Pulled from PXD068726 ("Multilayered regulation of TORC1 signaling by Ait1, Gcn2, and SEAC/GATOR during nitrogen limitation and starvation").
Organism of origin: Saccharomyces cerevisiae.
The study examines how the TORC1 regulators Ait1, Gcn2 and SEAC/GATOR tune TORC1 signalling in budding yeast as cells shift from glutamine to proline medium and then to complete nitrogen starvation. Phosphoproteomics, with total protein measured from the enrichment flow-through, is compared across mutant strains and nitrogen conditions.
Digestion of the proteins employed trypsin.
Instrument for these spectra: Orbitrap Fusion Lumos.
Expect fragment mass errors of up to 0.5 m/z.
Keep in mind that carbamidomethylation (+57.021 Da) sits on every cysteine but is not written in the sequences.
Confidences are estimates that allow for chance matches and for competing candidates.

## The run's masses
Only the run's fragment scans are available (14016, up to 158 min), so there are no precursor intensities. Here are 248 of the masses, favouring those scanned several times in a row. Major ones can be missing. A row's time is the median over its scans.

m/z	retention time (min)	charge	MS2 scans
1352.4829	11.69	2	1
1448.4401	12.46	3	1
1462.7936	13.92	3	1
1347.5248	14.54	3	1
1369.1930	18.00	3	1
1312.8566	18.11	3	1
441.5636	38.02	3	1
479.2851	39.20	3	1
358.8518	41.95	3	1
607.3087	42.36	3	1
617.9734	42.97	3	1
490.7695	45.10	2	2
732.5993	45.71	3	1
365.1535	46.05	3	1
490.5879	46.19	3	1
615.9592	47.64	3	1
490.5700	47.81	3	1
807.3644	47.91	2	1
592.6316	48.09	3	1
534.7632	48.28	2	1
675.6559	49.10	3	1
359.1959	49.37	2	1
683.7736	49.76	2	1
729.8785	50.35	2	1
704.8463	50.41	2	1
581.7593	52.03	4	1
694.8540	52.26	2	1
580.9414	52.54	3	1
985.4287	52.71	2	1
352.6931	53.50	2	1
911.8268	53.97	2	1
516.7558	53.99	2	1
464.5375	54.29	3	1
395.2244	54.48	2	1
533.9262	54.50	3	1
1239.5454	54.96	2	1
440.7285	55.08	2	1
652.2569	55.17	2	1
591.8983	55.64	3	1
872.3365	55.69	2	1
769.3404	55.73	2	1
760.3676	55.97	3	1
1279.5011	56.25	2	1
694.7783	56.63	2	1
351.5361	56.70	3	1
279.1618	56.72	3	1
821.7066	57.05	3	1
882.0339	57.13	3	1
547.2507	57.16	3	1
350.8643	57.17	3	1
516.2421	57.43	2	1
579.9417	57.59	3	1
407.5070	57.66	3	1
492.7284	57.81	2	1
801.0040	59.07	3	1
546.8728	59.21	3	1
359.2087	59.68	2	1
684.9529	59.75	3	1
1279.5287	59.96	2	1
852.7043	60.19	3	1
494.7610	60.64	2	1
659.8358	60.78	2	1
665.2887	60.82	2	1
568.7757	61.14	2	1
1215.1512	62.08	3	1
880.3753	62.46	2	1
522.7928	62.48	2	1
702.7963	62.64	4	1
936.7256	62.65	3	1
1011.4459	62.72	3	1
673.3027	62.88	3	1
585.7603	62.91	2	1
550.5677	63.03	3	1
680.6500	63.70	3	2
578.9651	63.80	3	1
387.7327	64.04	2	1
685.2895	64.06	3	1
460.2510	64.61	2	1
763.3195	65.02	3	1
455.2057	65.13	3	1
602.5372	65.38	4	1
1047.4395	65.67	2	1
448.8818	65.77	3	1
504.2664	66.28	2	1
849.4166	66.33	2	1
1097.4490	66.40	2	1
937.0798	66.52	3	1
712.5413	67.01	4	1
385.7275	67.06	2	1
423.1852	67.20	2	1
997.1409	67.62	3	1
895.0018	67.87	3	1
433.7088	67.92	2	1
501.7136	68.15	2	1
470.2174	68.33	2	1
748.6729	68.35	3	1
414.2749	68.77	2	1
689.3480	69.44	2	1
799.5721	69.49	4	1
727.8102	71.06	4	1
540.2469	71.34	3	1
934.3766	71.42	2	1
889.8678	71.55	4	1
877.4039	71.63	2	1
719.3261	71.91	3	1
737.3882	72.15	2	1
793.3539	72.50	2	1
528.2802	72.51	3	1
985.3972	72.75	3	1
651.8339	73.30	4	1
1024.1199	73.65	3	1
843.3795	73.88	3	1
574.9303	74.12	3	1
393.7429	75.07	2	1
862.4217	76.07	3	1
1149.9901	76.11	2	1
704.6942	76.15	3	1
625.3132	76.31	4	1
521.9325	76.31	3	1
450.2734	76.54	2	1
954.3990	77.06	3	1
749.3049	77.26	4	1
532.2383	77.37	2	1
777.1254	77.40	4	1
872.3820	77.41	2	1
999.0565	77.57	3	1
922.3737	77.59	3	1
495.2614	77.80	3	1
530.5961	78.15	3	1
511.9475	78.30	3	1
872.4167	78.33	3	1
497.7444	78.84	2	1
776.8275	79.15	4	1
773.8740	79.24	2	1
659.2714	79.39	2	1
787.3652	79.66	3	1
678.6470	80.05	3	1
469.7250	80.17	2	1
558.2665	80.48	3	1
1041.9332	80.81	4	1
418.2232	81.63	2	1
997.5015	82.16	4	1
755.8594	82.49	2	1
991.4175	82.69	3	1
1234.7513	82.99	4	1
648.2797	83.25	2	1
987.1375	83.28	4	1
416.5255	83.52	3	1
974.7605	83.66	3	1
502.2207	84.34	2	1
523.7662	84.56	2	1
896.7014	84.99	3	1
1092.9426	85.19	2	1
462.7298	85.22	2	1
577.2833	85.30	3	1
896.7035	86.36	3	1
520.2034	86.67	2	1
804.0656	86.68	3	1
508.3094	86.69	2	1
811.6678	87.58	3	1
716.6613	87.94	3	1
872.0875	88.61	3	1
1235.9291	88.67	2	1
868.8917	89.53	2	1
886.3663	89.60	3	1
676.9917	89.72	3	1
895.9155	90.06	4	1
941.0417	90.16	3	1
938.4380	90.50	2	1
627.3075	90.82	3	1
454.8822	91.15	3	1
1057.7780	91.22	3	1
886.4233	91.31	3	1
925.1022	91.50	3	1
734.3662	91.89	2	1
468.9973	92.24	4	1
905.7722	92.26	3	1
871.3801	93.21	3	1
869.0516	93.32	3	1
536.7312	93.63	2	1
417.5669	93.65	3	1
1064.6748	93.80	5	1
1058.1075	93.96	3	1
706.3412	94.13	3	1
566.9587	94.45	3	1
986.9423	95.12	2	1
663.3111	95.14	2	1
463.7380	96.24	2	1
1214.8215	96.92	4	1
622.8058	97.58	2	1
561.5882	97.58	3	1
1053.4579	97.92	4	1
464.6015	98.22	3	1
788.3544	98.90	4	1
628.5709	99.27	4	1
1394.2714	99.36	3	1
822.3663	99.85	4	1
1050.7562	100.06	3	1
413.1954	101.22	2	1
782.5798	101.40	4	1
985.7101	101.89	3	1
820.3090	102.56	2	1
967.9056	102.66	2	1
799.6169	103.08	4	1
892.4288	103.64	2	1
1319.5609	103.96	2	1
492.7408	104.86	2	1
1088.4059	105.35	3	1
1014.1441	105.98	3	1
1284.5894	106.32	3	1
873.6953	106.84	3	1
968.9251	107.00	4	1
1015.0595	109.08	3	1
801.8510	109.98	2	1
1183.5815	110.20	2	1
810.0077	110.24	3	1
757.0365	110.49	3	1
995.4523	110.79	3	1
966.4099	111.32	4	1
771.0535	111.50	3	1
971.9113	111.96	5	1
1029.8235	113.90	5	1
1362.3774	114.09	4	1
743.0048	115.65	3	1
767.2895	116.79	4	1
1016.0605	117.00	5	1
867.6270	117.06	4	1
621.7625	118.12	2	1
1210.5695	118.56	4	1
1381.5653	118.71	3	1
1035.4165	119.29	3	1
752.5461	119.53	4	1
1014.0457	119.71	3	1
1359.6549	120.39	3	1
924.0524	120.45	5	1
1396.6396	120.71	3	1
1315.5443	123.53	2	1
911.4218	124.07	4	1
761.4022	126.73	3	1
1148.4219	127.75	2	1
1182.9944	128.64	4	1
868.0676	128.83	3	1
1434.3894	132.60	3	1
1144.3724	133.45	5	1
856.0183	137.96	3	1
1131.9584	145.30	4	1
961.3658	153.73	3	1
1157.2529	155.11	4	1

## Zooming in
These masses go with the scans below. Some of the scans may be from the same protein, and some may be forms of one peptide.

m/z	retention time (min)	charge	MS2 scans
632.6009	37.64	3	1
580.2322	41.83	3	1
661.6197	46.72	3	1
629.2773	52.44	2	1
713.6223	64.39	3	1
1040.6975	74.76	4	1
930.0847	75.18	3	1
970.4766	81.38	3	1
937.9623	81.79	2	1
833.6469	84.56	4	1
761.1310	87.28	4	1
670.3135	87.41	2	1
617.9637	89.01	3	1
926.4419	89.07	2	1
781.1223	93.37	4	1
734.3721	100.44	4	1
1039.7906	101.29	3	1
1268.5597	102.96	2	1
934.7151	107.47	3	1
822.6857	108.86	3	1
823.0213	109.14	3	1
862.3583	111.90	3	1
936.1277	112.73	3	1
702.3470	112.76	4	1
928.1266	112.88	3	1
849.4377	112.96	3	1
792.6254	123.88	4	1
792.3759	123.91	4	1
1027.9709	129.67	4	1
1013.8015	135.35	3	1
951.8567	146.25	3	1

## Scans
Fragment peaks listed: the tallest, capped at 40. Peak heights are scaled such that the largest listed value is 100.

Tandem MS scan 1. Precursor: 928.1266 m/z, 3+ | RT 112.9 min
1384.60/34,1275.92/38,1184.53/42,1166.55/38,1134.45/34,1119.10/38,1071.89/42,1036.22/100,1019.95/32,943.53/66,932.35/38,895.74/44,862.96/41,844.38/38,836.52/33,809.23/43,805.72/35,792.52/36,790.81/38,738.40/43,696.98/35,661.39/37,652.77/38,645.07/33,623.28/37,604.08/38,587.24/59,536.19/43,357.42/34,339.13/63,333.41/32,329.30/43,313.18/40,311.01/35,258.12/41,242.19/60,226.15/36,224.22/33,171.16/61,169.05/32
Identified fragments:
587.24: y5
844.38: y7 +EK
943.53: y8 +V
836.52: b7
792.52: b14^2
339.13: b3-H3PO4
313.18: b6-H3PO4^2
738.40: b7-H3PO4
242.19: a2
604.08: b11^2 or b5-H2O
895.74: parent-H3PO4^3
Possible identities:
1) RIS[+79.9663]NATIAEIGS[+79.9663]PLQQVEKPDEVK, 0.60
2) RISNAT[+79.9663]IAEIGS[+79.9663]PLQQVEKPDEVK, 0.35
Source protein: Membrane-anchored lipid-binding protein LAM5 (LAM5, P43560)

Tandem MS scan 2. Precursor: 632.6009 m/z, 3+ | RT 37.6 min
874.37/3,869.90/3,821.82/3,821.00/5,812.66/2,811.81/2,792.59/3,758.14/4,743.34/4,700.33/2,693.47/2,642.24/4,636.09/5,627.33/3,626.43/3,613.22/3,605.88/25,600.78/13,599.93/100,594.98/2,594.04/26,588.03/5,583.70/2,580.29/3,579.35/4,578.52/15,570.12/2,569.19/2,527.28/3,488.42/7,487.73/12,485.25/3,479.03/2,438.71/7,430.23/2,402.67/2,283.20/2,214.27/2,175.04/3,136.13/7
Identified fragments:
175.04: y1 +R
402.67: y7^2
578.52: y10^2 +TYS
636.09: y11^2 +D
869.90: y15^2
485.25: y4-NH3
613.22: y5-NH3
700.33: y6-NH3
792.59: y14-H3PO4^2
821.00: y15-H3PO4^2
283.20: b3-H3PO4
527.28: b5-H3PO4
642.24: b6-H3PO4
743.34: b7-H3PO4
811.81: b15-H3PO4^2
599.93: parent-H3PO4^3
136.13: immonium Y
Possible identities:
1) RGS[+79.9663]EDDTYSSSQGNRR selected as M+1, 0.90
Source protein: Cytosolic neutral trehalase (NTH1, P32356)

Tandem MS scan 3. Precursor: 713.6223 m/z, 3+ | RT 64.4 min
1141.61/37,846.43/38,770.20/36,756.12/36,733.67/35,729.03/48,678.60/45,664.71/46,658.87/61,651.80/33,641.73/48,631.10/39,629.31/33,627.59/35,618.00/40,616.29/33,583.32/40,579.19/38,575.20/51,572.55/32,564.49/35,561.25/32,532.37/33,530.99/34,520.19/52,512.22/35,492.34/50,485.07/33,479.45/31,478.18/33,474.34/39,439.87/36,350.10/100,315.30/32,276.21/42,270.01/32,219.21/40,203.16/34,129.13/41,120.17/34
Identified fragments:
276.21: y2 +TR
492.34: y4 +SE
629.31: y5 +H
478.18: y12^3
564.49: y15^3 +ATS
203.16: b2 +SD
350.10: b3 +F
520.19: b5 +VA
756.12: b14^2
120.17: immonium F
Possible identities:
1) SDFVATSQSGSEM[+15.9949]S[+79.9663]HSETR, 0.40
2) SDFVATSQSGS[+79.9663]EM[+15.9949]SHSETR, 0.30
3) SDFVATSQS[+79.9663]GSEM[+15.9949]SHSETR, 0.10
Source protein: Regulatory protein LEU3 (LEU3, P08638), if the peptide is right

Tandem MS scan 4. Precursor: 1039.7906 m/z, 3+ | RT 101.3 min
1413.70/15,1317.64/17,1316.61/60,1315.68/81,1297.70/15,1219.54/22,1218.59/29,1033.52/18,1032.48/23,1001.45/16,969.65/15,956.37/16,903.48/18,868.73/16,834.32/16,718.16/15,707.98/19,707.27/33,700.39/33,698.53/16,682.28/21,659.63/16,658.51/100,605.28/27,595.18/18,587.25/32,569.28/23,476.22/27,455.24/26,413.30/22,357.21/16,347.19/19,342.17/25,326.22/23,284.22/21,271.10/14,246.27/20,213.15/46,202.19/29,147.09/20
Identified fragments:
147.09: y1 +K
246.27: y2 +V
347.19: y3 +T
476.22: y4 +E
834.32: y7 +TQE
1001.45: y8 +S[+79.9663]
1413.70: y12
707.27: y12^2
202.19: b2 +NS
903.48: y8-H3PO4
1032.48: y9-H3PO4
1218.59: y11-H3PO4
1315.68: y12-H3PO4
658.51: y12-H3PO4^2
271.10: b3-H2O
342.17: b4-H2O
587.25: b7-H2O
605.28: y5 or b7
700.39: b15-H2O^2 or b8-H2O
956.37: y17-NH3^2 or y17-H2O^2
1033.52: y9-H3PO4 isotope
1219.54: y11-H3PO4 isotope
Possible identities:
1) NSSATGSIGSETPDLEGTPGEES[+79.9663]TQEETVK, 0.80
2) NSSATGSIGSETPDLEGTPGEEST[+79.9663]QEETVK, 0.10
Source protein: Binder of USO1 and GRH1 protein 1 (BUG1, Q12191)

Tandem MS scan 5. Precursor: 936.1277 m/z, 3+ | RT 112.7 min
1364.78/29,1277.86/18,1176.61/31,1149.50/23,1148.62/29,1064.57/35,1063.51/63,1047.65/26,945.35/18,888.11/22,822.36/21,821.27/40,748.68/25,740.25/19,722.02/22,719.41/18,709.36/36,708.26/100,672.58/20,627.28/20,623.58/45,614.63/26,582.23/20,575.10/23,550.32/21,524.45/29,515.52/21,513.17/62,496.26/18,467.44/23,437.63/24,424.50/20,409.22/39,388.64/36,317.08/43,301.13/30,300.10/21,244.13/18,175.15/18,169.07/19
Identified fragments:
175.15: y1 +R
409.22: y3 +SF
524.45: y4 +D
708.26: y6 +PS
821.27: y7 +I
1063.51: y9 +EI
1176.61: y10 +I
1277.86: y11 +T
1364.78: y12 +S
437.63: b7^2
672.58: b12^2
722.02: b13^2 +V
719.41: b6-H3PO4
388.64: b7-H3PO4^2
1148.62: b11-H3PO4
575.10: b11-H3PO4^2
888.11: b17-H3PO4^2
945.35: a8
582.23: b5-H3PO4 or b16^3
623.58: b12-H3PO4^2 or b11^2
709.36: y6 isotope
822.36: y7 isotope
1064.57: y9 isotope
1149.50: b11-H3PO4 isotope
Possible identities:
1) RQS[+79.9663]IDHGVGSEPVSTIEIIPSDSFR, 0.99
Source protein: DNA polymerase delta catalytic subunit (POL3, P15436)

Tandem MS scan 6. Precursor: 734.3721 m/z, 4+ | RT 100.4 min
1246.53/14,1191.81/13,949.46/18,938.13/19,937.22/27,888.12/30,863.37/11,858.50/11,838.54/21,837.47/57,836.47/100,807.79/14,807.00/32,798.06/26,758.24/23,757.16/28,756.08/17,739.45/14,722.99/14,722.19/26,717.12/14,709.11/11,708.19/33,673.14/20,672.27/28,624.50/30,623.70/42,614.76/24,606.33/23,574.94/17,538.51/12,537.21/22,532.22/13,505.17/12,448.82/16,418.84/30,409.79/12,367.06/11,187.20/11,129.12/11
Relative to scan 5, the neutral mass is about 128.10 Da heavier. Shared peaks include that scan's b12^2. Shifted by that mass: that scan's y6 to 836.47 (y7 here), y7 to 949.46 (y8 here), y9 to 1191.81 (y10 here).
Identified fragments:
739.45: y6
836.47: y7 +P
418.84: y7^2
949.46: y8 +I
1191.81: y10 +EI
1246.53: b11
672.27: b12^2 +P
937.22: b17^2
574.94: b11-H3PO4^2
807.00: b15-H2O^2
863.37: b16-H2O^2
888.12: b17-H3PO4^2
129.12: a1 or y1-H2O
537.21: y4 or a4
623.70: b11^2 or b12-H3PO4^2
837.47: y7 isotope
Possible identities:
1) RQS[+79.9663]IDHGVGSEPVSTIEIIPSDSFRK, 0.60
2) RQSIDHGVGS[+79.9663]EPVSTIEIIPSDSFRK, 0.25
Source protein: DNA polymerase delta catalytic subunit (POL3, P15436)

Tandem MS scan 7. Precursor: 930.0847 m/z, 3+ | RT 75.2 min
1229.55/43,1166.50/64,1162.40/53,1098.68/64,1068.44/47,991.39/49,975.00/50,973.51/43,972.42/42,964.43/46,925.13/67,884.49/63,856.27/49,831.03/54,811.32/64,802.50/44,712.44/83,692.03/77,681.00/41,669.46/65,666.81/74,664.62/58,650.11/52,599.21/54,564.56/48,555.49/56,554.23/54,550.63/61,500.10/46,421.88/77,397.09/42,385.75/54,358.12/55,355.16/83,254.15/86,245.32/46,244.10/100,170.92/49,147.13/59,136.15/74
Identified fragments:
147.13: y1 +K
244.10: y2 +P
358.12: y3 +N
554.23: y5 +PV
712.44: y19^3
856.27: b16^2
991.39: b18^2 +RN
1068.44: y19^2 or b20-H3PO4^2
136.15: immonium Y
Possible identities:
1) TSTLSYDETPNSNEGDRNAT[+79.9663]PVNPK selected as M+1, 0.10
2) TS[+79.9663]TLSYDETPNSNEGDRNATPVNPK selected as M+1, 0.10
3) T[+79.9663]STLSYDETPNSNEGDRNATPVNPK selected as M+1, 0.05
Source protein: 2-deoxy-glucose resistant protein 2 (DGR2, P32330), if the peptide is right

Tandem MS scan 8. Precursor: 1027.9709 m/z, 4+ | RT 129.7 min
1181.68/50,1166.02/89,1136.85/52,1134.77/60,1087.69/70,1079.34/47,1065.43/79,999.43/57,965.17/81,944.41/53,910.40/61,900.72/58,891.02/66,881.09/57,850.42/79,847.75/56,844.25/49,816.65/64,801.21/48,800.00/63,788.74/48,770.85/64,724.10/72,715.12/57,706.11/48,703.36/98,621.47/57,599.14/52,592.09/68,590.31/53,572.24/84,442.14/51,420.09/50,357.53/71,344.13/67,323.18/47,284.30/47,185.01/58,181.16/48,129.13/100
Identified fragments:
590.31: y5
703.36: y6 +L
850.42: y7 +F
1181.68: y10 +ESD
1136.85: y20^2
442.14: b4
999.43: b9
185.01: a2
1079.34: y19^2 or b10-NH3
Possible identities:
1) IVQTQEGNEPSNTS[+79.9663]EAADDLFANDGNEESDFLTTIKK selected as M+1, 0.35
2) IVQTQEGNEPS[+79.9663]NTSEAADDLFANDGNEESDFLTTIKK selected as M+1, 0.30
3) IVQTQEGNEPSNT[+79.9663]SEAADDLFANDGNEESDFLTTIKK selected as M+1, 0.20
Source protein: Binder of USO1 and GRH1 protein 1 (BUG1, Q12191)

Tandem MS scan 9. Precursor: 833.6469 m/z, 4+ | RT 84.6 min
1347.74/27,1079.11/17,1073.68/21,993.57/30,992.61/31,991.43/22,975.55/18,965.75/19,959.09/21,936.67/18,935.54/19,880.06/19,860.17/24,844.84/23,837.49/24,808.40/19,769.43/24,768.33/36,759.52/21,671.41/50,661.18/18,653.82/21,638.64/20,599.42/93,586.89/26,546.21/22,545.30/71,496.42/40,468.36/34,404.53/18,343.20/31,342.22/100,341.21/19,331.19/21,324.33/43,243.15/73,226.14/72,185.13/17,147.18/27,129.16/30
Identified fragments:
147.18: y1 +K
331.19: y3 +AL
671.41: y6 +PNE
935.54: y8 +PS[+79.9663]
468.36: y8^2
992.61: y9 +G
545.30: y10^2 +P
243.15: b2 +NK
342.22: b3 +V
599.42: b11^2
844.84: b16^2
129.16: y1-H2O
837.49: y8-H3PO4
496.42: y10-H3PO4^2
226.14: b2-NH3
324.33: b3-H2O
586.89: y11-H3PO4^2 or b17-H2O^3
Possible identities:
1) NKVPQISTNQSHPSAVSTANT[+79.9663]PGPS[+79.9663]PNEALK, 0.55
2) NKVPQISTNQSHPSAVS[+79.9663]TANTPGPS[+79.9663]PNEALK, 0.15
3) NKVPQISTNQSHPSAVST[+79.9663]ANTPGPS[+79.9663]PNEALK, 0.10
Source protein: Protein STE50 (STE50, P25344), if the peptide is right

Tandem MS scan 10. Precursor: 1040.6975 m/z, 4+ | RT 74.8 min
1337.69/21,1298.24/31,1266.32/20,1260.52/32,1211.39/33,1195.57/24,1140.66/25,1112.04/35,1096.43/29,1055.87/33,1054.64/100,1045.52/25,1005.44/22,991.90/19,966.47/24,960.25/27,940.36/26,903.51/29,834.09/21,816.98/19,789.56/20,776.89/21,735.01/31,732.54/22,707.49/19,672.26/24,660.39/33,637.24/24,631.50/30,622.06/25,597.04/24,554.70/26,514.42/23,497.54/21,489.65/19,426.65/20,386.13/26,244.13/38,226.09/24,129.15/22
Identified fragments:
244.13: y2 +PK
1140.66: y20^2
1298.24: y23^2 +SND
554.70: b12^2
1337.69: b14 +QT
940.36: b19^2
660.39: b20^3 +V
1054.64: b21^2 +E
1211.39: b24^2 +IEA
129.15: y1-H2O
226.09: y2-H2O
1045.52: b21-H2O^2
386.13: b5-NH3 or b9^2
Possible identities:
1) GNGSSSHGSAHEQTPESNDVEIEATAPIDDNT[+79.9663]DDDNKPK selected as M+1, 0.50
2) GNGSSSHGSAHEQTPESNDVEIEAT[+79.9663]APIDDNTDDDNKPK selected as M+1, 0.25
Source protein: ARF guanine-nucleotide exchange factor 2 (GEA2, P39993), if the peptide is right

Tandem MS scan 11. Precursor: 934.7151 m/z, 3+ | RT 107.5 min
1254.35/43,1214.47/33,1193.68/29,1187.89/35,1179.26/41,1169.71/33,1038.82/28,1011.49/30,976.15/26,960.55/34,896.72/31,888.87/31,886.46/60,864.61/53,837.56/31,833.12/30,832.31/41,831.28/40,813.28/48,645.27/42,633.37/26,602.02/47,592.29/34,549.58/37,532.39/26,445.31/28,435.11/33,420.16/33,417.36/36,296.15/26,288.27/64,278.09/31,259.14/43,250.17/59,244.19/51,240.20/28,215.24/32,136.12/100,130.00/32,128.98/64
Identified fragments:
288.27: y2 +IR
417.36: y3 +E
532.39: y4 +D
645.27: y5 +L
831.28: y7 +GE
960.55: y8 +E
278.09: b2 +NY
1254.35: b11
1193.68: b20^2
445.31: b5-H2O
250.17: a2
896.72: y14^2 or y22^3
136.12: immonium Y
Possible identities:
1) NYAGGRDEFDEEEYS[+79.9663]EGELDEIR, 0.65
2) NYAGGRDEFDEEEY[+79.9663]SEGELDEIR, 0.20
Source protein: RING finger protein PSH1 (PSH1, Q12161)

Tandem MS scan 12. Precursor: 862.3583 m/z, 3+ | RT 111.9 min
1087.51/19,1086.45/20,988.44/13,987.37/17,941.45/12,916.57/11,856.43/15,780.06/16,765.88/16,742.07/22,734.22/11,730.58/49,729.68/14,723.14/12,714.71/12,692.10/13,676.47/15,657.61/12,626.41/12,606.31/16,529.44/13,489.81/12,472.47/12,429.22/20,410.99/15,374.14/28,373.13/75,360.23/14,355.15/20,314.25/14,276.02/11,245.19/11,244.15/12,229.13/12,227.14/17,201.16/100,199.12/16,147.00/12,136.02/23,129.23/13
Identified fragments:
147.00: y1 +K
276.02: y2 +E
373.13: y3 +P
472.47: y4 +V
729.68: y12^2
229.13: b2 +DI
355.15: y3-H2O
201.16: a2
Possible identities:
1) DIDS[+79.9663]EDEQDPFESHFNQVPEK, 0.70
2) DIDSEDEQDPFES[+79.9663]HFNQVPEK, 0.20
Source protein: U3 small nucleolar RNA-associated protein 25 (UTP25, P40498)

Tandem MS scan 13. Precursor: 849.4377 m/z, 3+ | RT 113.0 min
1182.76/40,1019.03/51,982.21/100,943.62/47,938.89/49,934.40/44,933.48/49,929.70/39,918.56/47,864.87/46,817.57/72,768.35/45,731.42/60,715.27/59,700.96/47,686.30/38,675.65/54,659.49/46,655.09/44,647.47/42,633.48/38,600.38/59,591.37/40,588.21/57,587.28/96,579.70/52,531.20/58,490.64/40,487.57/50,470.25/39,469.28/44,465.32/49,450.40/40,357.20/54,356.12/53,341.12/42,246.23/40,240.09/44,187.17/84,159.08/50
Identified fragments:
246.23: y2 +VK
587.28: y5 +PDE
715.27: y6 +K
943.62: y8 +VE
817.57: y14^2
938.89: y16^2 +EI
600.38: b6
Possible identities:
1) ISNATIAEIGS[+79.9663]PLQQVEKPDEVK, 0.85
Source protein: Membrane-anchored lipid-binding protein LAM5 (LAM5, P43560)

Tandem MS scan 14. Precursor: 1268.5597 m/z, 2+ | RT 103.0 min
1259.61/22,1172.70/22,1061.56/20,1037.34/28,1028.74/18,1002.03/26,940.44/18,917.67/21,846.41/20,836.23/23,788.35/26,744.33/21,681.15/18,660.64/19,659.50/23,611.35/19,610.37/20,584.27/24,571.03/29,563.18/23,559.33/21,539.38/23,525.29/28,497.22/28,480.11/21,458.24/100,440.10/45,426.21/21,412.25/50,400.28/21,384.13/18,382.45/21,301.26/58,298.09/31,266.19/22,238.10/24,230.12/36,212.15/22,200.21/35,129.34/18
Identified fragments:
458.24: y4
659.50: y6 +NS
788.35: y7 +E
917.67: y8 +E
230.12: b2 +QT
301.26: b3 +A
1172.70: y11-H3PO4
212.15: b2-H2O
412.25: b4-NH3
525.29: b5-NH3
Possible identities:
1) QTAQLSNEFCSSS[+79.9663]VEENSPTIK, 0.35
2) QTAQLSNEFCSS[+79.9663]SVEENSPTIK, 0.30
3) QTAQLSNEFCS[+79.9663]SSVEENSPTIK, 0.20
Source protein: Vacuolar basic amino acid transporter VSB1 (VSB1, P53273)

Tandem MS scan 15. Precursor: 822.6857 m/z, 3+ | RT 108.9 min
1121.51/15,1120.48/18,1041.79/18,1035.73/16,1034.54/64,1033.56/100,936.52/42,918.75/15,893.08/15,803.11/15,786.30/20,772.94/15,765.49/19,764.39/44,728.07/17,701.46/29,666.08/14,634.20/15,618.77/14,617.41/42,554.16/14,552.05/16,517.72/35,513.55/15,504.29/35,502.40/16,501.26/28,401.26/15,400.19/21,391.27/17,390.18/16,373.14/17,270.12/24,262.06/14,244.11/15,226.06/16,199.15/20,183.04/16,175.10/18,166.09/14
Identified fragments:
262.06: y2 +SR
390.18: y3 +Q
504.29: y4 +N
617.41: y5 +L
764.39: y6 +F
936.52: y8 +GD
1033.56: y9 +P
1120.48: y10 +S
373.14: y3-NH3
391.27: b4-H3PO4
803.11: b17-H3PO4^2
175.10: y1 or b2
765.49: y6 isotope
1034.54: y9 isotope
1121.51: y10 isotope
Possible identities:
1) SSFS[+79.9663]GASSNEPTNSPGDFLNQSR, 0.20
2) SS[+79.9663]FSGASSNEPTNSPGDFLNQSR, 0.20
3) S[+79.9663]SFSGASSNEPTNSPGDFLNQSR, 0.20
4) SSFSGAS[+79.9663]SNEPTNSPGDFLNQSR, 0.15
Source protein: IME2-dependent-signaling protein (IDS2, P46958), if the peptide is right

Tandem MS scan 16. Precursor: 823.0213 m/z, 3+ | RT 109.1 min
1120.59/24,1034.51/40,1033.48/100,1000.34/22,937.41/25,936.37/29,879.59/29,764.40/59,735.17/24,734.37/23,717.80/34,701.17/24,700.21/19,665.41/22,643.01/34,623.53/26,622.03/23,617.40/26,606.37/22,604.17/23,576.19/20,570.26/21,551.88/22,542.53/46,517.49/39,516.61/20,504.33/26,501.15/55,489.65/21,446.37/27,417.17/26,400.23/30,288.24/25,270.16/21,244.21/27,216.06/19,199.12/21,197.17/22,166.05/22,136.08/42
Identified fragments:
504.33: y4
764.40: y6 +FL
879.59: y7 +D
1033.48: y9 +PG
1120.59: y10 +S
244.21: y2-H2O
606.37: b7-H3PO4
517.49: b11-H3PO4^2 or y9^2
617.40: y5 or b6
936.37: y8 or b10-H3PO4
1034.51: y9 isotope
Possible identities:
1) S[+79.9663]SFSGASSNEPTNSPGDFLNQSR selected as M+1, 0.25
2) SSFS[+79.9663]GASSNEPTNSPGDFLNQSR selected as M+1, 0.20
3) SS[+79.9663]FSGASSNEPTNSPGDFLNQSR selected as M+1, 0.15
4) SSFSGASSNEPTNS[+79.9663]PGDFLNQSR selected as M+1, 0.10
Source protein: IME2-dependent-signaling protein (IDS2, P46958), if the peptide is right

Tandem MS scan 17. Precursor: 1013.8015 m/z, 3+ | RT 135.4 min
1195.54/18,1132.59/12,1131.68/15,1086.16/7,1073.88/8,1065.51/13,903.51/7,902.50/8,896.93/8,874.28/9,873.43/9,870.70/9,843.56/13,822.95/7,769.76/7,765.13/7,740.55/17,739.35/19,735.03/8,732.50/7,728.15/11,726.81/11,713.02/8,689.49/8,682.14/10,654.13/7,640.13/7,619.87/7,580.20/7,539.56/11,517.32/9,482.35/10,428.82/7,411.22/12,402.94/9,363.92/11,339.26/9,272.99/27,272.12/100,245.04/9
Identified fragments:
272.12: y2 +PR
682.14: y6
739.35: y7 +G
902.50: y8 +Y
1065.51: y9 +Y
873.43: b15^2
339.26: b3-H3PO4
1131.68: b10-H3PO4
1132.59: b10-H3PO4 isotope
Possible identities:
1) RLS[+79.9663]SLSEFNDPFSNAEVYYGPPTDPR selected as M+1, 0.30
2) RLSS[+79.9663]LSEFNDPFSNAEVYYGPPTDPR selected as M+1, 0.20
3) RLSSLS[+79.9663]EFNDPFSNAEVYYGPPTDPR selected as M+1, 0.20
4) RLSSLSEFNDPFS[+79.9663]NAEVYYGPPTDPR selected as M+1, 0.15
Source protein: Cytosolic neutral trehalase (NTH1, P32356)

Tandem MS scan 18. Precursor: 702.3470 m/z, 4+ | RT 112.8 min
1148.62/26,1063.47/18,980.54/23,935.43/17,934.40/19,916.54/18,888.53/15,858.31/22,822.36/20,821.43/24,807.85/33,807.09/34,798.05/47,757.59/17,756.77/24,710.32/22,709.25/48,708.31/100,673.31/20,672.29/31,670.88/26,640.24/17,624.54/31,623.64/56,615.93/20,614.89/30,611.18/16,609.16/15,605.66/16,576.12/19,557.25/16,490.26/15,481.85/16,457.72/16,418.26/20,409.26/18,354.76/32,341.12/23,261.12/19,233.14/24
Same neutral mass as scan 5, in a different charge state and at about the same time. A modification may sit on another residue here, which would move the fragments between the two sites. The peaks in common include that scan's b12^2, y3, y6, y7 and y9.
Identified fragments:
409.26: y3 +SFR
611.18: y5 +SD
708.31: y6 +P
354.76: y6^2
821.43: y7 +I
934.40: y8 +I
1063.47: y9 +E
672.29: b12^2
481.85: b13^3 +V
916.54: y8-H2O
1148.62: b11-H3PO4
807.09: b15-H2O^2
623.64: b12-H3PO4^2 or b11^2
709.25: y6 isotope
Possible identities:
1) RQSIDHGVGS[+79.9663]EPVSTIEIIPSDSFR, 0.55
2) RQS[+79.9663]IDHGVGSEPVSTIEIIPSDSFR, 0.30
Source protein: DNA polymerase delta catalytic subunit (POL3, P15436)

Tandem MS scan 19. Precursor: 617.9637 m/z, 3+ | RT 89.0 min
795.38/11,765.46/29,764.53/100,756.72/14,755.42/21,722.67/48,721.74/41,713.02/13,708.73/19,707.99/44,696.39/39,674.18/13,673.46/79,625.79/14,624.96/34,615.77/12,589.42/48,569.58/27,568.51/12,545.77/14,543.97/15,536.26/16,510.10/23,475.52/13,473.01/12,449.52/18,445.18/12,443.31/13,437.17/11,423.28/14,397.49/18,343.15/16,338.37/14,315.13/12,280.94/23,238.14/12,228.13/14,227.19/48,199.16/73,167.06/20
Identified fragments:
445.18: y3 +RNR
280.94: y4^2 +D
545.77: y9^2
624.96: y11^2 +AS
673.46: y12^2 +P
449.52: y12^3
756.72: y13^2 +S[+79.9663]
227.19: b2 +LL
707.99: y13-H3PO4^2
764.53: y14-H3PO4^2
199.16: a2
338.37: y5^2 or b6^2
589.42: y10^2 or b11^2
Possible identities:
1) LLLS[+79.9663]PASSNVDDDRNR, 0.98
Source protein: Vacuolar basic amino acid transporter VSB1 (VSB1, P53273)

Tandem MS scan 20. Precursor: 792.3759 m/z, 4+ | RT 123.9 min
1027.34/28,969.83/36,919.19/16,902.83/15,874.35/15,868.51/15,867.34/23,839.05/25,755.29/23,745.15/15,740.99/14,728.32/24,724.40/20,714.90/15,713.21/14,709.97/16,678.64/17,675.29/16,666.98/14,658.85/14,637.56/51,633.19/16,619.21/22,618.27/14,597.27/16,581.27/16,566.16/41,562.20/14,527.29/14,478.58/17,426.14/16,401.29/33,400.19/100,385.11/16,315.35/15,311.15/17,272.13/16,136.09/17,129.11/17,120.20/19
Identified fragments:
400.19: y3 +PRK
713.21: y6 +PTD
867.34: y8 +GP
597.27: y10^2 +YY
969.83: y17^2
1027.34: y18^2 +D
637.56: b5
724.40: b6 +S
426.14: b4-H3PO4
619.21: b5-H2O
755.29: b7-H3PO4
566.16: b10-H3PO4^2
129.11: a1 or y1-H2O
120.20: immonium F
136.09: immonium Y
401.29: y3 isotope
868.51: y8 isotope
Possible identities:
1) RLS[+79.9663]SLSEFNDPFSNAEVYYGPPTDPRK, 0.50
2) RLSS[+79.9663]LSEFNDPFSNAEVYYGPPTDPRK, 0.30
3) RLSSLS[+79.9663]EFNDPFSNAEVYYGPPTDPRK, 0.10
Source protein: Cytosolic neutral trehalase (NTH1, P32356)

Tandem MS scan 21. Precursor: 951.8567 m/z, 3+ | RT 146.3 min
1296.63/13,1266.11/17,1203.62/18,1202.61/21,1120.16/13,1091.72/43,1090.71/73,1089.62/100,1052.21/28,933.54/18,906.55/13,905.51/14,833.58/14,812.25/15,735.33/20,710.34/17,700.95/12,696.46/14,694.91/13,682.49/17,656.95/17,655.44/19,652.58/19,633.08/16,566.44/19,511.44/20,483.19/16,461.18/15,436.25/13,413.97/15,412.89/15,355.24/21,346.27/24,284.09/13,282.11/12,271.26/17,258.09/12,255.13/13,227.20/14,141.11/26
Identified fragments:
710.34: y6
833.58: y15^2
1120.16: y20^2
700.95: b13^2
Possible identities:
1) FLPAADALLEM[+15.9949]IVLHLPSPVTAQ[+0.9840]AYR, 0.35
2) FLPAADALLEM[+15.9949]IVLHLPSPVTAQAYR selected as M+1, 0.20
Source protein: Elongation factor 2 (EFT1, P32324), if the peptide is right

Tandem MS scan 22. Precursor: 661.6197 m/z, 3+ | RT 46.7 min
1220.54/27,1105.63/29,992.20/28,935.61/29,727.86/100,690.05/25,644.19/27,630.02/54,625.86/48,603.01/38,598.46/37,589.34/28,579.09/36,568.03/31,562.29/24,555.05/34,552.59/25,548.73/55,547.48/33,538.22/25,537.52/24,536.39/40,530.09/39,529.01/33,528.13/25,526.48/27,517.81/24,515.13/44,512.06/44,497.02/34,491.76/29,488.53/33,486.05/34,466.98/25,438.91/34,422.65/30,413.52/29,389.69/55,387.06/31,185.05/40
Identified fragments:
1220.54: y10
727.86: y12^2 +PH
935.61: y16^2
185.05: b2 +LA
529.01: b5 +DQT
497.02: b9^2
528.13: y4-H2O
Possible identities:
1) LADQTPHDDNSENCPNR, 0.98
Source protein: Bud neck protein 5 (BNI5, P53890)

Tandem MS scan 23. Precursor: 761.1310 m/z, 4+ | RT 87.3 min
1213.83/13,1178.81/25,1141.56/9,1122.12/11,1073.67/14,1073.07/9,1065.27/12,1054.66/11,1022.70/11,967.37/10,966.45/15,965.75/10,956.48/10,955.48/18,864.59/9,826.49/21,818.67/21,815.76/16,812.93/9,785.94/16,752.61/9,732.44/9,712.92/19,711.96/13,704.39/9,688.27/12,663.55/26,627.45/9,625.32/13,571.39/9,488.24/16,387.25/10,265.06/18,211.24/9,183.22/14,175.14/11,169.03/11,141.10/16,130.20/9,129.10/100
Identified fragments:
175.14: y1 +R
387.25: y3 +IV
488.24: y4 +T
625.32: y5 +H
826.49: y7 +NS
955.48: y8 +E
1054.66: y9 +V
1141.56: y10 +S
864.59: y15^2
1122.12: y20^2
1178.81: y21^2 +L
818.67: y22^3 +P
211.24: b3^2 +EYK
1022.70: y19-H3PO4^2
1073.07: y20-H3PO4^2
265.06: a2
571.39: b5-H2O or y10^2
1213.83: b11 or y23-H3PO4^2
956.48: y8 isotope
Possible identities:
1) EYKPAPLTLAETHS[+79.9663]PNASVENSHTIVR, 0.70
2) EYKPAPLTLAETHSPNAS[+79.9663]VENSHTIVR, 0.20
Source protein: Protein SST2 (SST2, P11972)

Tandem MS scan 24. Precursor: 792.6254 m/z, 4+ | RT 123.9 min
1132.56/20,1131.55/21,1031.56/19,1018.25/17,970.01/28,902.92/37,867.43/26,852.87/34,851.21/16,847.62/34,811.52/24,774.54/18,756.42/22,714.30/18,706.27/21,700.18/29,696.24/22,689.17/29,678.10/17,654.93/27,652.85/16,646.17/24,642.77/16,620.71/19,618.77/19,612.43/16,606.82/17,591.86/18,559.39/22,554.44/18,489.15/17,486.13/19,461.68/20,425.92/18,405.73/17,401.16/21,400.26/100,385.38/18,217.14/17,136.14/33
Identified fragments:
400.26: y3 +PRK
405.73: y7^2
867.43: y8 +G
847.62: y15^2
706.27: b6-H2O
1131.55: b10-H3PO4
136.14: immonium Y
401.16: y3 isotope
Possible identities:
1) RLSS[+79.9663]LSEFNDPFSNAEVYYGPPTDPRK selected as M+1, 0.30
2) RLS[+79.9663]SLSEFNDPFSNAEVYYGPPTDPRK selected as M+1, 0.30
3) RLSSLS[+79.9663]EFNDPFSNAEVYYGPPTDPRK selected as M+1, 0.15
4) RLSSLSEFNDPFSNAEVY[+79.9663]YGPPTDPRK selected as M+1, 0.05
Source protein: Cytosolic neutral trehalase (NTH1, P32356), if the peptide is right

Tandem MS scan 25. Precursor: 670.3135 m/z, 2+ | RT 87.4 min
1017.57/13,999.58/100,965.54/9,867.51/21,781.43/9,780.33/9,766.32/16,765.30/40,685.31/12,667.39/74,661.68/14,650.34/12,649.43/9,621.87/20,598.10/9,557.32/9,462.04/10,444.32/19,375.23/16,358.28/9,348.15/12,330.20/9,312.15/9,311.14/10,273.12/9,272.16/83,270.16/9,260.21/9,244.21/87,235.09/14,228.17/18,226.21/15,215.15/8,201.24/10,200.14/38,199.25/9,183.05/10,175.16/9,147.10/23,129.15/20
Identified fragments:
175.16: y1 +R
272.16: y2 +P
765.30: y6
965.54: y8 +SL
228.17: b2 +NL
375.23: b3 +M[+15.9949]
462.04: b4 +S
667.39: y6-H3PO4
780.33: y7-H3PO4
867.51: y8-H3PO4
200.14: a2
766.32: y6 isotope
Possible identities:
1) NLM[+15.9949]SLPTNT[+79.9663]PR, 0.75
2) NLM[+15.9949]SLPT[+79.9663]NTPR, 0.20
Source protein: Vacuolar basic amino acid transporter VSB1 (VSB1, P53273)

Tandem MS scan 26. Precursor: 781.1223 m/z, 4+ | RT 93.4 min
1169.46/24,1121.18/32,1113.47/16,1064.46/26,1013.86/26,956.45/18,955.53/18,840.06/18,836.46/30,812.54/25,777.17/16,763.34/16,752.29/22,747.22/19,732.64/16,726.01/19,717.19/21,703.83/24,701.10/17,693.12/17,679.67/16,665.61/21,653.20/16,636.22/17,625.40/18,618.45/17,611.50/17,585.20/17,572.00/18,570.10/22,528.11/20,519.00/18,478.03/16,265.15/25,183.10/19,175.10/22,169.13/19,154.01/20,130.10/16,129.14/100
Identified fragments:
175.10: y1 +R
625.40: y5
955.53: y8 +ENS
528.11: y9^2 +V
611.50: y10^2 +S[+79.9663]
752.29: y13^2 +PNA
265.15: a2
Possible identities:
1) EYKPAPLTLAETHS[+79.9663]PNAS[+79.9663]VENSHTIVR, 0.30
2) EYKPAPLT[+79.9663]LAETHSPNAS[+79.9663]VENSHTIVR, 0.10
3) EYKPAPLTLAET[+79.9663]HSPNAS[+79.9663]VENSHTIVR, 0.10
4) EYKPAPLT[+79.9663]LAETHS[+79.9663]PNASVENSHTIVR, 0.10
Source protein: Protein SST2 (SST2, P11972), if the peptide is right

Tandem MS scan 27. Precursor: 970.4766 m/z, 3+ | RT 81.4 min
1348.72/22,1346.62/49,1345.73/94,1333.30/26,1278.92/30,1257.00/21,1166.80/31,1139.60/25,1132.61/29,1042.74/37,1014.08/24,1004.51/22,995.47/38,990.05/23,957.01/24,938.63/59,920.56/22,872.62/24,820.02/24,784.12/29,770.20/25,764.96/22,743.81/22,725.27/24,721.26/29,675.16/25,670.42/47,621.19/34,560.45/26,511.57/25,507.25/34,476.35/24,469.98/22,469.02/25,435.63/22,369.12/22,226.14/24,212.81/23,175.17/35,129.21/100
Identified fragments:
175.17: y1 +R
1004.51: y10
560.45: y11^2 +D
1345.73: y13 +PE
129.21: b2^2 +KQ
1166.80: b12-H3PO4
1348.72: b13-NH3
1346.62: y13 isotope
Possible identities:
1) KQTATSIGNS[+79.9663]PVTAKPEDAIESASPSSR, 0.55
2) KQTATS[+79.9663]IGNSPVTAKPEDAIESASPSSR, 0.10
3) KQTATSIGNSPVT[+79.9663]AKPEDAIESASPSSR, 0.10
4) KQTAT[+79.9663]SIGNSPVTAKPEDAIESASPSSR, 0.05
Source protein: Multicopy suppressor of SEC21 protein 27 (MST27, P53176) (or a close relative), if the peptide is right

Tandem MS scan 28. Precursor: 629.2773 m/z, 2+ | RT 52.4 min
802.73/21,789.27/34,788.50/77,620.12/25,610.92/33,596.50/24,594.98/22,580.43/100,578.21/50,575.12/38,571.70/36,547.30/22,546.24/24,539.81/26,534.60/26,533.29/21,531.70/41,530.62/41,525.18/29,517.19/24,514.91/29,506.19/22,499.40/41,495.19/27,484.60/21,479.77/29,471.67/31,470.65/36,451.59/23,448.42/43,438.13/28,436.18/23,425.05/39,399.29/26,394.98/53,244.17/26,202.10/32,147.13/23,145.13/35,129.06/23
Identified fragments:
147.13: y1 +K
578.21: y5
788.50: y7 +PL
394.98: y7^2
145.13: b2 +SG
202.10: b3 +G
129.06: y1-H2O
479.77: y9-H3PO4^2
580.43: parent-H3PO4^2
620.12: parent-H2O^2
Possible identities:
1) SGGST[+79.9663]PLDSQTK, 0.90
2) SGGS[+79.9663]TPLDSQTK, 0.10
Source protein: Bud neck protein 5 (BNI5, P53890)

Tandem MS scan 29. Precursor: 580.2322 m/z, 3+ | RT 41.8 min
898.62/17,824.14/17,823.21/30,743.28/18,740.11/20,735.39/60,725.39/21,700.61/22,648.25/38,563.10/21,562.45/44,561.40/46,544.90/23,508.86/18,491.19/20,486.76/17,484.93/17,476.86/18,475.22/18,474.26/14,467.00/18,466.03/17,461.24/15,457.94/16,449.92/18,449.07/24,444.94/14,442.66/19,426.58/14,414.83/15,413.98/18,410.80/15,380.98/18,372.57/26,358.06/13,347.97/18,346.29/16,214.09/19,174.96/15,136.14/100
Identified fragments:
174.96: y1 +R
346.29: y3 +GN
474.26: y4 +Q
561.40: y5 +S
648.25: y6 +S
735.39: y7 +S
214.09: b2 +RG
380.98: b3 +S[+79.9663]
740.11: b6 +EDD
823.21: b7-H2O
743.28: b7-H3PO4 or y14-H3PO4^2
136.14: immonium Y
824.14: b7-H2O isotope
Possible identities:
1) RGS[+79.9663]EDDTYSSSQGNR, 0.85
2) RGSEDDT[+79.9663]YSSSQGNR, 0.10
Source protein: Cytosolic neutral trehalase (NTH1, P32356)

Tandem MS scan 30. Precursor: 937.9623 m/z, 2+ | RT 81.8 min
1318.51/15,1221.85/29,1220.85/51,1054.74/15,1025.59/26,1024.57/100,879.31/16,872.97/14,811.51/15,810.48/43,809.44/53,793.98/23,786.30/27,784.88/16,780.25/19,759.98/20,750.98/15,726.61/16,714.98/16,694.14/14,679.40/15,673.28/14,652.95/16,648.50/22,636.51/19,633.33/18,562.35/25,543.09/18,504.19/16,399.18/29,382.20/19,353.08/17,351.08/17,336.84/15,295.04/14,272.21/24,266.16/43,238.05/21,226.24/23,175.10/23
Identified fragments:
175.10: y1 +R
399.18: y3 +SH
809.44: y7
1024.57: y9 +SQ
562.35: y10^2 +V
1220.85: y11 +P
295.04: y2-NH3
382.20: y3-NH3
272.21: b3-H2O
1025.59: y9 isotope
1221.85: y11 isotope
Possible identities:
1) STTPTS[+79.9663]PVSQPSIISHR, 0.45
2) STT[+79.9663]PTSPVSQPSIISHR, 0.20
3) S[+79.9663]TTPTSPVSQPSIISHR, 0.10
4) ST[+79.9663]TPTSPVSQPSIISHR, 0.05
Source protein: Membrane-anchored lipid-binding protein LAM5 (LAM5, P43560)

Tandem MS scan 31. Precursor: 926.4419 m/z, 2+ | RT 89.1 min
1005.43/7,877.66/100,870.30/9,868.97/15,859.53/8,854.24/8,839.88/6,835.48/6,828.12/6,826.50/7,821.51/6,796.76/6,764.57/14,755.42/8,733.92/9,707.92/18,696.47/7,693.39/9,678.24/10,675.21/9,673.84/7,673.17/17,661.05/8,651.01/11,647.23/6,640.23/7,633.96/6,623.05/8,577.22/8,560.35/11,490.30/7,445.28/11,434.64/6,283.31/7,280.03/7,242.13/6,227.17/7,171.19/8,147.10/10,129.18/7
Same neutral mass as scan 19, in a different charge state and at about the same time. Recurring here: scan 19's b2, y3 and y12^2.
Identified fragments:
445.28: y3 +RNR
560.35: y4 +D
673.17: y12^2
870.30: y15^2 +LLS[+79.9663]
227.17: b2 +LL
707.92: y13-H3PO4^2
764.57: y14-H3PO4^2
577.22: b6-H3PO4
647.23: a6
675.21: y5 or b6
877.66: parent-H3PO4^2
Possible identities:
1) LLLS[+79.9663]PASSNVDDDRNR, 0.95
Source protein: Vacuolar basic amino acid transporter VSB1 (VSB1, P53273)

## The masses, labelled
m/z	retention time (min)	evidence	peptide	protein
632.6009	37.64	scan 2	RGS[+79.9663]EDDTYSSSQGNRR selected as M+1	NTH1
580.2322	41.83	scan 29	RGS[+79.9663]EDDTYSSSQGNR (site uncertain)	NTH1
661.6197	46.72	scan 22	LADQTPHDDNSENCPNR	BNI5
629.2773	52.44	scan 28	SGGST[+79.9663]PLDSQTK (site uncertain)	BNI5
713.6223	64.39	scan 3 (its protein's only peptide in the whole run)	SDFVATSQSGSEM[+15.9949]S[+79.9663]HSETR (only a guess)	LEU3, if the peptide is right (rests on one peptide)
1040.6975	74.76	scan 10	GNGSSSHGSAHEQTPESNDVEIEATAPIDDNT[+79.9663]DDDNKPK selected as M+1 (uncertain)	GEA2, if the peptide is right
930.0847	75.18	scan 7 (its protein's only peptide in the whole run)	TSTLSYDETPNSNEGDRNAT[+79.9663]PVNPK selected as M+1 (only a guess)	DGR2, if the peptide is right (rests on one peptide)
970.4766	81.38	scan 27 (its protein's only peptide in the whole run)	KQTATSIGNS[+79.9663]PVTAKPEDAIESASPSSR (uncertain)	MST27 (or a close relative), if the peptide is right (rests on one peptide)
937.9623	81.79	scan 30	STTPTS[+79.9663]PVSQPSIISHR (site uncertain)	LAM5
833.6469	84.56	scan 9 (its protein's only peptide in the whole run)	NKVPQISTNQSHPSAVSTANT[+79.9663]PGPS[+79.9663]PNEALK (uncertain)	STE50, if the peptide is right (rests on one peptide)
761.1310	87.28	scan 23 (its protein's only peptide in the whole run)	EYKPAPLTLAETHS[+79.9663]PNASVENSHTIVR (site uncertain)	SST2 (rests on one peptide)
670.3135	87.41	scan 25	NLM[+15.9949]SLPTNT[+79.9663]PR (site uncertain)	VSB1
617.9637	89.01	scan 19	LLLS[+79.9663]PASSNVDDDRNR	VSB1
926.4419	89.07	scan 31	LLLS[+79.9663]PASSNVDDDRNR	VSB1
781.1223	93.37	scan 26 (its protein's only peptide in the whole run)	EYKPAPLTLAETHS[+79.9663]PNAS[+79.9663]VENSHTIVR (only a guess)	SST2, if the peptide is right (rests on one peptide)
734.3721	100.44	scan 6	RQS[+79.9663]IDHGVGSEPVSTIEIIPSDSFRK (site uncertain)	POL3
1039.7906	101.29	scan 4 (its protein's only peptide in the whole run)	NSSATGSIGSETPDLEGTPGEES[+79.9663]TQEETVK (site uncertain)	BUG1 (rests on one peptide)
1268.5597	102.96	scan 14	QTAQLSNEFCSSS[+79.9663]VEENSPTIK (site uncertain)	VSB1
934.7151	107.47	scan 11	NYAGGRDEFDEEEYS[+79.9663]EGELDEIR (site uncertain)	PSH1
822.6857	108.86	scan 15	SSFS[+79.9663]GASSNEPTNSPGDFLNQSR (only a guess)	IDS2, if the peptide is right
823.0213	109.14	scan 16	S[+79.9663]SFSGASSNEPTNSPGDFLNQSR selected as M+1 (only a guess)	IDS2, if the peptide is right
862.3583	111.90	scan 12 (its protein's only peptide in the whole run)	DIDS[+79.9663]EDEQDPFESHFNQVPEK (site uncertain)	UTP25 (rests on one peptide)
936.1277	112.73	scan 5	RQS[+79.9663]IDHGVGSEPVSTIEIIPSDSFR	POL3
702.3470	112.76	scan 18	RQSIDHGVGS[+79.9663]EPVSTIEIIPSDSFR (site uncertain)	POL3
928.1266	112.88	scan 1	RIS[+79.9663]NATIAEIGS[+79.9663]PLQQVEKPDEVK (site uncertain)	LAM5
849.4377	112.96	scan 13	ISNATIAEIGS[+79.9663]PLQQVEKPDEVK	LAM5
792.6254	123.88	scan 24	RLSS[+79.9663]LSEFNDPFSNAEVYYGPPTDPRK selected as M+1 (only a guess)	NTH1, if the peptide is right
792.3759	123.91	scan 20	RLS[+79.9663]SLSEFNDPFSNAEVYYGPPTDPRK (site uncertain)	NTH1
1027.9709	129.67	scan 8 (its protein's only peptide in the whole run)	IVQTQEGNEPSNTS[+79.9663]EAADDLFANDGNEESDFLTTIKK selected as M+1 (site uncertain)	BUG1 (rests on one peptide)
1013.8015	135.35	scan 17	RLS[+79.9663]SLSEFNDPFSNAEVYYGPPTDPR selected as M+1 (site uncertain)	NTH1
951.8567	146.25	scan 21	FLPAADALLEM[+15.9949]IVLHLPSPVTAQ[+0.9840]AYR (only a guess)	EFT1, if the peptide is right

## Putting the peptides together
- Scans 1, 13 and 30: 3 peptides of Membrane-anchored lipid-binding protein LAM5 (LAM5, P43560). These scans cover residues 108-124 and 138-161 of its 674 residues.
- Scans 2, 17, 20 and 29: 4 peptides of Cytosolic neutral trehalase (NTH1, P32356). These scans cover residues 18-44 and 81-96 of its 751 residues. Scan 24 may belong here too.
- Scans 4 and 8: 2 peptides of Binder of USO1 and GRH1 protein 1 (BUG1, Q12191). These scans cover residues 40-69 and 157-193 of its 341 residues.
- Scans 5, 6 and 18: 2 peptides of DNA polymerase delta catalytic subunit (POL3, P15436). These scans cover residues 28-53 of its 1097 residues.
- Scans 14, 19, 25 and 31: 3 peptides of Vacuolar basic amino acid transporter VSB1 (VSB1, P53273). These scans cover residues 90-111, 146-161 and 839-849 of its 1036 residues.
- Scans 22 and 28: 2 peptides of Bud neck protein 5 (BNI5, P53890). These scans cover residues 253-281 of its 448 residues.